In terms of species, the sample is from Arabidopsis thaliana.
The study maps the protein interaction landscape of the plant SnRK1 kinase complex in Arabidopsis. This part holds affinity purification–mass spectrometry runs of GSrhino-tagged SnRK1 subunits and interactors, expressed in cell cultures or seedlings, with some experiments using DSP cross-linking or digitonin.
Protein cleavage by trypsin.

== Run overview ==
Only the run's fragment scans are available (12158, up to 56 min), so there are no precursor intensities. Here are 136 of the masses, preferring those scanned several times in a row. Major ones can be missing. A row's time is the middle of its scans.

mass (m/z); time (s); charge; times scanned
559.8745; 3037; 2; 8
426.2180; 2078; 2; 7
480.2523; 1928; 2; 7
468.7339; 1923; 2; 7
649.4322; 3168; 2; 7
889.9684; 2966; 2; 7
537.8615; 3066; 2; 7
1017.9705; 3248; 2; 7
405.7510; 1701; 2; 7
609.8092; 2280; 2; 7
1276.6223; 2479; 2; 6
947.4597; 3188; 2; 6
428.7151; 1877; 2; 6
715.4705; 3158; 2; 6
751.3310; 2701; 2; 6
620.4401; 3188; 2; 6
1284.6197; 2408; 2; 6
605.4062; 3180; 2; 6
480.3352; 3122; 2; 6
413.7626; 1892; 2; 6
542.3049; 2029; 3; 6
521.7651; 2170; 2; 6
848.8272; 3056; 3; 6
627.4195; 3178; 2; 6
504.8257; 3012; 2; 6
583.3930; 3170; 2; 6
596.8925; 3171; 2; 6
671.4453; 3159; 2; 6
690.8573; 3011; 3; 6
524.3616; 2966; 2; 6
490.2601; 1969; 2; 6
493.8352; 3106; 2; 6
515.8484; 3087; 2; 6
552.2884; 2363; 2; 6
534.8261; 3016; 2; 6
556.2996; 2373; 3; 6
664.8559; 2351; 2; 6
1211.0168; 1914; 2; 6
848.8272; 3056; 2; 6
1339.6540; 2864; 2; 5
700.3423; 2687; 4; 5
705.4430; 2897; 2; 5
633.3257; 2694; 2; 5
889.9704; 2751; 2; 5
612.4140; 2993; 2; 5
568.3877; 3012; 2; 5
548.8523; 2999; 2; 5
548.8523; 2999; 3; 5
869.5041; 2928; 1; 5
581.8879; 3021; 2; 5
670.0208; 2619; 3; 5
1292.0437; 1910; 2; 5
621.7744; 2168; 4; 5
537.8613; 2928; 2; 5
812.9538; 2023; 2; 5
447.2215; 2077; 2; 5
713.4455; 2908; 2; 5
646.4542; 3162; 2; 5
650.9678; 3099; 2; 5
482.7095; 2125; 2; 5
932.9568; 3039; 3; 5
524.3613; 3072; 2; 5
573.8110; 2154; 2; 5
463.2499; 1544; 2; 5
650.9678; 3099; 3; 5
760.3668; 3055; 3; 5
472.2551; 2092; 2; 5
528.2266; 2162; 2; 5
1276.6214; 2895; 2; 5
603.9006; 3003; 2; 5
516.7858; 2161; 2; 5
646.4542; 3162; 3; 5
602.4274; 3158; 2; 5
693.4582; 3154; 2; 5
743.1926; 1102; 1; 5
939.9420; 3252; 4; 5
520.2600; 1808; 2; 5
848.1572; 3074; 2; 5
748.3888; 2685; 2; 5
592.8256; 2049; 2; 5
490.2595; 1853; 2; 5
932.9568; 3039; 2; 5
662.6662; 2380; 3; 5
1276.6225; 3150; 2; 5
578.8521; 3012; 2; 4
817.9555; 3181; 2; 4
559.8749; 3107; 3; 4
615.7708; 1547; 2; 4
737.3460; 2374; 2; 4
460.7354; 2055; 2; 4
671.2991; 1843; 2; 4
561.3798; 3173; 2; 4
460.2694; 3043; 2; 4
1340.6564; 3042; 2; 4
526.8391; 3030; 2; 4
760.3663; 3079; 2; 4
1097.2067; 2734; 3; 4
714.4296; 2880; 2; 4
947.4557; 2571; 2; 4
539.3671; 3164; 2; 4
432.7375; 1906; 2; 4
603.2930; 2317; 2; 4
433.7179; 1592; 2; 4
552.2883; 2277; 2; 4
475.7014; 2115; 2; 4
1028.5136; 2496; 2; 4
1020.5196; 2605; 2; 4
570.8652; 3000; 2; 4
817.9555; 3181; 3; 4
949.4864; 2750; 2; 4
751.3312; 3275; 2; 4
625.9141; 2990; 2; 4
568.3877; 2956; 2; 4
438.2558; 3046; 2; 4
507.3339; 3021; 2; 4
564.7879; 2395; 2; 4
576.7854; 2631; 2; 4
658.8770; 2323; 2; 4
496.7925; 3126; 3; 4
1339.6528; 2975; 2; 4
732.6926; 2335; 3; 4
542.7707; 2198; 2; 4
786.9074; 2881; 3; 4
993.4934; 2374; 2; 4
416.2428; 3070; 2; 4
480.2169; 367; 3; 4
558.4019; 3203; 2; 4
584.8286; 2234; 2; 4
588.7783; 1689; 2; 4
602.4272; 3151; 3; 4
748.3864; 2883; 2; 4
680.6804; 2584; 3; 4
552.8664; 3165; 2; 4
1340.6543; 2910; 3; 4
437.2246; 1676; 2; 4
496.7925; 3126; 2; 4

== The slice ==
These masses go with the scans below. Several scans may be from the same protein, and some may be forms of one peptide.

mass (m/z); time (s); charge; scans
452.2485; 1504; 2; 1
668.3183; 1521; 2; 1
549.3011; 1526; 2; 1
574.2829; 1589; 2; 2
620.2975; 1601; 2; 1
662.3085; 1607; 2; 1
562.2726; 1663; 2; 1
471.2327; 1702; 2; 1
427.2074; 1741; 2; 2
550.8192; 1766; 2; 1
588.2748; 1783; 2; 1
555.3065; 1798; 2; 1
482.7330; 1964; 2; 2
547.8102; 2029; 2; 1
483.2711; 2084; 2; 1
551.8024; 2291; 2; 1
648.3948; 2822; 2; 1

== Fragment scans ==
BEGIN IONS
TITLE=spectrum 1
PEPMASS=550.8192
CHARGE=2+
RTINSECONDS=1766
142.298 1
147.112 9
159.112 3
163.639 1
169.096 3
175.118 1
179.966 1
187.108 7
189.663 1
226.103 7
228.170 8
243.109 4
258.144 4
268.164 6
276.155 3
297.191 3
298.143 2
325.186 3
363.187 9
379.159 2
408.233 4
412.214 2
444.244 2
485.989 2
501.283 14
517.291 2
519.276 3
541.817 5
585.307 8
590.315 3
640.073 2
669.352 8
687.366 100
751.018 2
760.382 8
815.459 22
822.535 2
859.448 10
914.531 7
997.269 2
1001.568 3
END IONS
Candidates, best first: {"VSVKPAGVSEK": 0.99}
Source protein: Eukaryotic translation initiation factor 4G (EIF4G, Q76E23)
Annotation: 147.11 (y1), 159.11 (a2), 169.10 (b2-H2O), 187.11 (b2), 228.17 (int. VK), 258.14 (y2-H2O), 268.16 (b3-H2O), 276.16 (y2), 297.19 (int. KPA), 325.19 (int. PAGV), 363.19 (y3), 408.23 (y8++), 444.24 (y4-H2O), 501.28 (y10++), 519.28 (y5), 541.82 (parent-H2O++), 590.32 (y6), 669.35 (y7-H2O), 687.37 (y7), 815.46 (y8), 914.53 (y9), 1001.57 (y10)

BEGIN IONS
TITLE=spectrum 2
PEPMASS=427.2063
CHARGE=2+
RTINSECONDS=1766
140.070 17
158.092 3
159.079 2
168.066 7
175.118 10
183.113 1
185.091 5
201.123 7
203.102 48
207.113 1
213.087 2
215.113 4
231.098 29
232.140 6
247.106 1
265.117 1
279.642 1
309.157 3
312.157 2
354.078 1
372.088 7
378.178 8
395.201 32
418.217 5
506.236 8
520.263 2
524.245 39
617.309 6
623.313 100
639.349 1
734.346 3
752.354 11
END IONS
Candidates, best first: {"TEVEYGR": 0.99}
Source protein: Uncharacterized protein (AXX17_At3g31880, A0A178VBF3)
Annotation: 158.09 (y1-NH3), 175.12 (y1), 203.10 (a2), 213.09 (b2-H2O), 215.11 (y2-NH3), 231.10 (b2), 232.14 (y2), 312.16 (y5++), 378.18 (y3-NH3), 395.20 (y3), 506.24 (y4-H2O), 524.25 (y4), 623.31 (y5), 734.35 (y6-H2O), 752.35 (y6)

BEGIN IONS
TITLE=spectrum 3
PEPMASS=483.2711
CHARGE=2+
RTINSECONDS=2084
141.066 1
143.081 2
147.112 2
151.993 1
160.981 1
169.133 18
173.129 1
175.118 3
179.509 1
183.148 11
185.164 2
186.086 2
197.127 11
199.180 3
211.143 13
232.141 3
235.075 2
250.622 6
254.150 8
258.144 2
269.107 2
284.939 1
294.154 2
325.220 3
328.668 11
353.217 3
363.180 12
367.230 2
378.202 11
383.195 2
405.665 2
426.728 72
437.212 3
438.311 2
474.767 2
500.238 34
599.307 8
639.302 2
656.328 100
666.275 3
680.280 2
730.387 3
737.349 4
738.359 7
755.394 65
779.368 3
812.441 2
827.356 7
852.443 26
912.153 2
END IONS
Candidates, best first: {"LPVGVHMGR": 0.99}
Source protein: Probable alpha,alpha-trehalose-phosphate synthase [UDP-forming] 8 (TPS8, Q0WUI9)
Annotation: 169.13 (int. PV-CO), 175.12 (y1), 183.15 (a2), 197.13 (int. PV), 211.14 (b2), 232.14 (y2), 250.62 (y4++), 254.15 (int. PVG), 269.11 (int. HM), 294.15 (int. GVH), 328.67 (y6++), 353.22 (int. PVGV), 363.18 (y3), 367.23 (b4), 378.20 (y7++), 426.73 (y8++), 500.24 (y4), 599.31 (y5), 639.30 (y6-NH3), 656.33 (y6), 755.39 (y7), 852.44 (y8)

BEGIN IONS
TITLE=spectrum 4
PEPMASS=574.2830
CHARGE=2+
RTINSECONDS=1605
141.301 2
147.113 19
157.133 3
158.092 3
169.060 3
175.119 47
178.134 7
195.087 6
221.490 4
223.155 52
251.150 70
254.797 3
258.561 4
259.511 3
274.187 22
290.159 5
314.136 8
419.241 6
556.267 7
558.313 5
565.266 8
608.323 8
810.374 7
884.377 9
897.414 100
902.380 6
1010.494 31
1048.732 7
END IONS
Candidates, best first: {"HLSSDSTSSVK": 0.99}
Source protein: Eukaryotic translation initiation factor 4G (EIF4G, Q76E23)
Annotation: 147.11 (y1), 223.16 (a2), 251.15 (b2), 314.14 (b6++), 608.32 (y6), 810.37 (y8), 884.38 (b9-H2O), 897.41 (y9), 902.38 (b9), 1010.49 (y10)

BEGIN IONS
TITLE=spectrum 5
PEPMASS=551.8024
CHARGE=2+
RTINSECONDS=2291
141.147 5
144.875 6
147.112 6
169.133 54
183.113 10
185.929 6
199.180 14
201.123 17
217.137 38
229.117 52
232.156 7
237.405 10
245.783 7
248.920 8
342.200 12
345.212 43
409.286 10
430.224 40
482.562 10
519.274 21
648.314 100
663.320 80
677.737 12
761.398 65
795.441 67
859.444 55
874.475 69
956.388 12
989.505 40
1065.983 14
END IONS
Candidates, best first: {"IDLIESSPTK": 0.99}
Source protein: DNA-directed RNA polymerases IV and V subunit 3B (NRPD3B, Q39212) (or a close relative)
Annotation: 147.11 (y1), 201.12 (a2), 229.12 (b2), 342.20 (b3), 345.21 (y3), 519.27 (y5), 648.31 (y6), 761.40 (y7), 874.48 (y8), 989.51 (y9)

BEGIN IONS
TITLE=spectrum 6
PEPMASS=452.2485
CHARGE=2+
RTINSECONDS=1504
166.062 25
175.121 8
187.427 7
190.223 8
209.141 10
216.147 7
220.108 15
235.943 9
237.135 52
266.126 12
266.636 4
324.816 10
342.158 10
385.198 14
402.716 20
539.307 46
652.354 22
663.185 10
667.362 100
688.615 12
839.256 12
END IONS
Candidates, best first: {"VHQLHNR": 0.95}
Source protein: Transducin family protein / WD-40 repeat family protein (C24_LOCUS16843, A0A5S9XQU8)
Annotation: 175.12 (y1), 209.14 (a2), 237.14 (b2), 266.13 (int. HQ), 402.72 (y6++), 539.31 (y4), 667.36 (y5)

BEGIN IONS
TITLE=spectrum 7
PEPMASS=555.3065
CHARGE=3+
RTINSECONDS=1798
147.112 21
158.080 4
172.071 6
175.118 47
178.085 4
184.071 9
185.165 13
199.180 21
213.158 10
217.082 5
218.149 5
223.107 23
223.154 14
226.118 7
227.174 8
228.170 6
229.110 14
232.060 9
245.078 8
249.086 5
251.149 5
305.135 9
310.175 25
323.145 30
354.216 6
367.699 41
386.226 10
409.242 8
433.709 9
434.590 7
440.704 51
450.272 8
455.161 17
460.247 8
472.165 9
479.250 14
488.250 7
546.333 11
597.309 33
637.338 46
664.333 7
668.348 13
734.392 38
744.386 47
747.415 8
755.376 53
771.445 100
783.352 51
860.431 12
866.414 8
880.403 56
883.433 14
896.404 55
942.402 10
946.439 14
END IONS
Candidates, best first: no peptide assigned

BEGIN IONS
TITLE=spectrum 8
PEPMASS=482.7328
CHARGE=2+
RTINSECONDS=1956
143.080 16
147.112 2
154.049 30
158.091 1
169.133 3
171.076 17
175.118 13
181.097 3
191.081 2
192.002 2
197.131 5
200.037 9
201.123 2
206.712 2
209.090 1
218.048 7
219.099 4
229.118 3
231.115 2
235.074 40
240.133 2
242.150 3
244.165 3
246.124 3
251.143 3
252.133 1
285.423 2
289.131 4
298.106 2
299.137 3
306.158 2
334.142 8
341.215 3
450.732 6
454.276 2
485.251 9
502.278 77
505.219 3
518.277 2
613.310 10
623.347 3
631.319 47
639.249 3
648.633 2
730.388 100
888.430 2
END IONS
Candidates, best first: {"SM[Oxidation]VEPVMR": 0.99}
Source protein: Probable alpha,alpha-trehalose-phosphate synthase [UDP-forming] 8 (TPS8, Q0WUI9)
Annotation: 158.09 (y1-NH3), 171.08 (b2-CH4SO), 175.12 (y1), 201.12 (int. VE-CO), 229.12 (int. VE), 231.12 (int. VM), 235.07 (b2), 289.13 (y2-NH3), 306.16 (y2), 334.14 (b3), 450.73 (parent-CH4SO++), 485.25 (y4-NH3), 502.28 (y4), 613.31 (y5-H2O), 631.32 (y5), 730.39 (y6)

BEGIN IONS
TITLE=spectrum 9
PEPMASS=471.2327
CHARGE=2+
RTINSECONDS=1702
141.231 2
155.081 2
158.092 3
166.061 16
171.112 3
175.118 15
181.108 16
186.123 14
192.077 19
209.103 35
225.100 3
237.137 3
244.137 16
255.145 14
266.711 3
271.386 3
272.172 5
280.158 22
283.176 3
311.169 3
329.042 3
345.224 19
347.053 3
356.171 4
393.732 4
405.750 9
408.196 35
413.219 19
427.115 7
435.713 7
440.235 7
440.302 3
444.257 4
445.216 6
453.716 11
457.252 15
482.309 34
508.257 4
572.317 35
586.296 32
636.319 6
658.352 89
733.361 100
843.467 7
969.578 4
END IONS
Candidates, best first: {"AHFEANPR": 0.99}
Source protein: DEAD-box ATP-dependent RNA helicase 16 (RH16, Q9SW44)
Annotation: 158.09 (y1-NH3), 175.12 (y1), 181.11 (a2), 209.10 (b2), 255.15 (y2-NH3), 272.17 (y2), 356.17 (b3), 435.71 (y7++), 457.25 (y4), 586.30 (y5), 733.36 (y6)

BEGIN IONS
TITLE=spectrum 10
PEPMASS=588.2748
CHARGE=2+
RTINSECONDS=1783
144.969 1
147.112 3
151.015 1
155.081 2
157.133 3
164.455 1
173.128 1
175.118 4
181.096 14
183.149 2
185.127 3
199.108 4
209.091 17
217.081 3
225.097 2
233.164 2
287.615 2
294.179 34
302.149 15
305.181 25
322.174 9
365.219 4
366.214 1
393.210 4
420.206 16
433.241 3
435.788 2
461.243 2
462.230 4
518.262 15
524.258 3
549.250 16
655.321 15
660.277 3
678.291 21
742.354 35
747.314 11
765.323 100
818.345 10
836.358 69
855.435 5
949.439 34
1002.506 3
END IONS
Candidates, best first: {"EPLASEEDGTK": 0.99}
Source protein: Proline-rich spliceosome-associated (PSP) family protein (At4g21660, A0A1P8B4Y6)
Annotation: 147.11 (y1), 157.13 (int. LA-CO), 185.13 (int. LA), 199.11 (a2), 209.09 (b2-H2O), 217.08 (int. SE), 305.18 (y3), 322.17 (b3-H2O), 393.21 (b4-H2O), 420.21 (y4), 549.25 (y5), 660.28 (y6-H2O), 678.29 (y6), 747.31 (y7-H2O), 765.32 (y7), 818.35 (y8-H2O), 836.36 (y8), 949.44 (y9)

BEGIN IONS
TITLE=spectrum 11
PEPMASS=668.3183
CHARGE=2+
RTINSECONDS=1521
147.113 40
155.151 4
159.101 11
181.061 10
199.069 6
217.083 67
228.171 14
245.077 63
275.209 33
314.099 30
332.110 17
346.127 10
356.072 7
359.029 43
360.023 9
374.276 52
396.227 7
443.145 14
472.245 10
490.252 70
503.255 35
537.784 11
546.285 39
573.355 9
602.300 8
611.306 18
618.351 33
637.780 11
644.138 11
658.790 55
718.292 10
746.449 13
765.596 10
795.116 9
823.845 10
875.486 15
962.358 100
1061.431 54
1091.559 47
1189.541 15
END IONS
Candidates, best first: {"DESEEKEDVKK": 0.99}
Source protein: Proline-rich spliceosome-associated (PSP) family protein (At4g21660, A0A1P8B4Y6)
Annotation: 147.11 (y1), 217.08 (a2), 228.17 (int. VK), 245.08 (b2), 275.21 (y2), 314.10 (b3-H2O), 332.11 (b3), 346.13 (int. ESE), 374.28 (y3), 443.15 (b4-H2O), 472.25 (int. KEDV), 546.29 (y9++), 602.30 (y10-NH3++), 618.35 (y5), 718.29 (b6), 746.45 (y6), 875.49 (y7), 962.36 (b8), 1061.43 (b9), 1091.56 (y9), 1189.54 (b10)

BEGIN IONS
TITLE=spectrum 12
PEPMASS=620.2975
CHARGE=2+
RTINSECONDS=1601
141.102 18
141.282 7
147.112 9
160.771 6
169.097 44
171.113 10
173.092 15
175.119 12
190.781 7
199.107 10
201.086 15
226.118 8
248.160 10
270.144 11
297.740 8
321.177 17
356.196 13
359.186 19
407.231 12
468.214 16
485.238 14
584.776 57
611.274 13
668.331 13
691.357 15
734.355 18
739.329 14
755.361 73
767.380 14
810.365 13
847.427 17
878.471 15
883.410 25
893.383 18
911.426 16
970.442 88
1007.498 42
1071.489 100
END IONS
Candidates, best first: {"APTSQSTVM[Oxidation]SSK": 0.99}
Source protein: Eukaryotic translation initiation factor 4G (EIF4G, Q76E23)
Annotation: 141.10 (a2), 147.11 (y1), 169.10 (b2), 171.11 (int. PT-CO), 199.11 (int. PT), 270.14 (b3), 321.18 (y3), 468.21 (y4), 485.24 (b5), 584.78 (y11++), 668.33 (y6), 691.36 (y7-CH4SO), 755.36 (y7), 883.41 (y8), 970.44 (y9), 1007.50 (y10-CH4SO), 1071.49 (y10)

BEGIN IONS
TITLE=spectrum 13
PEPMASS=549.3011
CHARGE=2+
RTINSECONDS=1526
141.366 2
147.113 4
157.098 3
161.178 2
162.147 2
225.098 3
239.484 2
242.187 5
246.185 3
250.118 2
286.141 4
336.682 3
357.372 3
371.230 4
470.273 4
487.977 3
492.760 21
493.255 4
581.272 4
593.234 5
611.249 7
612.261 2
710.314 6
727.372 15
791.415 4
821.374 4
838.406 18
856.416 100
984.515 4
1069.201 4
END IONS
Candidates, best first: {"IKEEQSHVK": 0.99}
Source protein: OVARIAN TUMOR DOMAIN-containing deubiquitinating enzyme 5 (OTU5, Q9LYC7)
Annotation: 147.11 (y1), 225.10 (int. SH), 242.19 (b2), 246.19 (y2), 371.23 (b3), 470.27 (y4), 492.76 (y8++), 727.37 (y6), 838.41 (y7-H2O), 856.42 (y7), 984.52 (y8)

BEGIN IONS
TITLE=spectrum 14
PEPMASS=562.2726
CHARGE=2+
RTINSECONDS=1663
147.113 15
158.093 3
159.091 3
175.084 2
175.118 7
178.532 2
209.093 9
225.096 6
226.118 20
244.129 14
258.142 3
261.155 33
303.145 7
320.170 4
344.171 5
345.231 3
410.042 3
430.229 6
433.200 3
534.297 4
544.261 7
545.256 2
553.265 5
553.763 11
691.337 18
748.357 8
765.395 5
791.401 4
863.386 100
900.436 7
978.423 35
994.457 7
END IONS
Candidates, best first: {"YRELEGDNK": 0.98}
Source protein: Nuclear transcription factor Y subunit B-1 (NFYB1, Q9SLG0)
Annotation: 147.11 (y1), 244.13 (y2-NH3), 261.16 (y2), 303.15 (b2-NH3), 320.17 (b2), 433.20 (y4), 553.27 (parent-H2O++), 691.34 (b5), 748.36 (b6), 863.39 (b7)

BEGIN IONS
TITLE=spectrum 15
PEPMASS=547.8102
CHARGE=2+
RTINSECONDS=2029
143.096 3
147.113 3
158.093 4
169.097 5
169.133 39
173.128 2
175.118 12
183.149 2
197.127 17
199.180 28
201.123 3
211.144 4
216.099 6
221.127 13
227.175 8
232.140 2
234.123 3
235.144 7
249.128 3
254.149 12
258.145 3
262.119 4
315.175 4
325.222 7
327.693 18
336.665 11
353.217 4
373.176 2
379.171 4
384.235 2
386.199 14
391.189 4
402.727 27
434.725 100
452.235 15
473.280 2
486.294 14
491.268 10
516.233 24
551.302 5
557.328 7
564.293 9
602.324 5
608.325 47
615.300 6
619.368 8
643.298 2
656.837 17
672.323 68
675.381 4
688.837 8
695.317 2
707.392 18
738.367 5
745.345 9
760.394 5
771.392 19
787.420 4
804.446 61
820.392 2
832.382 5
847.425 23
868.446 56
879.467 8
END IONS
Against scan 3, the neutral mass is about 129.08 Da heavier. Shared peaks include scan 3's y1 and y2. Moved by the same mass, divided by the ion's charge: that scan's y8++ to 491.27 (y9++ here).
Candidates, best first: {"ILPVGVHM[Oxidation]GR": 0.99}
Source protein: Probable alpha,alpha-trehalose-phosphate synthase [UDP-forming] 8 (TPS8, Q0WUI9)
Annotation: 158.09 (y1-NH3), 169.13 (int. PV-CO), 175.12 (y1), 183.15 (int. LP-CO), 197.13 (int. PV), 199.18 (a2), 211.14 (int. LP), 227.18 (b2), 232.14 (y2), 254.15 (int. PVG), 315.18 (y3-CH4SO), 336.67 (y6++), 353.22 (int. PVGV), 379.17 (y3), 386.20 (y7++), 402.73 (y8-CH4SO++), 434.73 (y8++), 452.24 (y4-CH4SO), 491.27 (y9++), 516.23 (y4), 551.30 (y5-CH4SO), 608.33 (y6-CH4SO), 615.30 (y5), 672.32 (y6), 707.39 (y7-CH4SO), 771.39 (y7), 804.45 (y8-CH4SO), 868.45 (y8)

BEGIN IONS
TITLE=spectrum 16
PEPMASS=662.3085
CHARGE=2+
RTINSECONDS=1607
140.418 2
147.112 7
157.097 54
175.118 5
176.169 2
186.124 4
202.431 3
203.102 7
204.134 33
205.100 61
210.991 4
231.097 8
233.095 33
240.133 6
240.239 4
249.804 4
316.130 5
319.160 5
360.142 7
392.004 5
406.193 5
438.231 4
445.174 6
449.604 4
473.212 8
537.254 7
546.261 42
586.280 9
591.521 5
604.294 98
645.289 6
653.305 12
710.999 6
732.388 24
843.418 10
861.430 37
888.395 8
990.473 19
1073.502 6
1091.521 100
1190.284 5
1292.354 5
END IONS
Candidates, best first: {"TMTEEKPTSDGK": 0.99}
Source protein: hypothetical protein (AT9943_LOCUS16255, A0A7G2EZI5)
Annotation: 147.11 (y1), 186.12 (y2-H2O), 203.10 (int. TE-CO), 204.13 (y2), 205.10 (a2), 231.10 (int. TE), 233.10 (b2), 316.13 (b3-H2O), 319.16 (y3), 360.14 (int. TEE), 406.19 (y4), 445.17 (b4-H2O), 537.25 (y10-H2O++), 546.26 (y10++), 586.28 (y6-H2O), 604.29 (y6), 653.31 (parent-H2O++), 732.39 (y7), 843.42 (y8-H2O), 861.43 (y8), 990.47 (y9), 1073.50 (y10-H2O), 1091.52 (y10)

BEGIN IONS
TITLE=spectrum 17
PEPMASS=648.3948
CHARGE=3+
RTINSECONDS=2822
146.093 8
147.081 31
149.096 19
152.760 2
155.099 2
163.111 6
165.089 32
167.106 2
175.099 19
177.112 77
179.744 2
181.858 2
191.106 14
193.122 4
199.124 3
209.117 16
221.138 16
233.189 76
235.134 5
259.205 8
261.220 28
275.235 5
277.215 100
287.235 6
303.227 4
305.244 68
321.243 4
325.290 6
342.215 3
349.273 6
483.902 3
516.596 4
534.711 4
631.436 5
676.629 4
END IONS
Candidates, best first: unassigned

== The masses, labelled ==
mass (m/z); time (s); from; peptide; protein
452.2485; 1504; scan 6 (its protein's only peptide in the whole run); VHQLHNR; Transducin family protein / WD-40 repeat family protein (A0A5S9XQU8) (rests on one peptide)
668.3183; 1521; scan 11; DESEEKEDVKK; Proline-rich spliceosome-associated (PSP) family protein (A0A1P8B4Y6)
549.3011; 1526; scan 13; IKEEQSHVK; OTU5
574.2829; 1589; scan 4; HLSSDSTSSVK; EIF4G
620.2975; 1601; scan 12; APTSQSTVM[Oxidation]SSK; EIF4G
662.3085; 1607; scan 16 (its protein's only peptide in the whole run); TMTEEKPTSDGK; hypothetical protein (A0A7G2EZI5) (rests on one peptide)
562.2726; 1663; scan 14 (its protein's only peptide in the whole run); YRELEGDNK; NFYB1 (rests on one peptide)
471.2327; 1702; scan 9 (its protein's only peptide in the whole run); AHFEANPR; RH16 (rests on one peptide)
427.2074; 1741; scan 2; TEVEYGR; Uncharacterized protein (A0A178VBF3)
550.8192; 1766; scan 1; VSVKPAGVSEK; EIF4G
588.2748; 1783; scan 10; EPLASEEDGTK; Proline-rich spliceosome-associated (PSP) family protein (A0A1P8B4Y6)
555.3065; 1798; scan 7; unknown; -
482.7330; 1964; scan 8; SM[Oxidation]VEPVMR; TPS8
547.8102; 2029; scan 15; ILPVGVHM[Oxidation]GR; TPS8
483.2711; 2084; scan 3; LPVGVHMGR; TPS8
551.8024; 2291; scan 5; IDLIESSPTK; NRPD3B (or a close relative)
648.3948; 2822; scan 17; unknown; -

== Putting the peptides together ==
- Scans 1, 4 and 12: 3 peptides of Eukaryotic translation initiation factor 4G (EIF4G, Q76E23). These scans cover residues 130-141, 491-501 and 519-529 of its 1727 residues.
- Scans 3, 8 and 15: 3 peptides of Probable alpha,alpha-trehalose-phosphate synthase [UDP-forming] 8 (TPS8, Q0WUI9). These scans cover residues 299-308 and 678-685 of its 856 residues.
- Scans 10 and 11: 2 peptides of Proline-rich spliceosome-associated (PSP) family protein (At4g21660, A0A1P8B4Y6). These scans cover residues 109-130 of its 678 residues.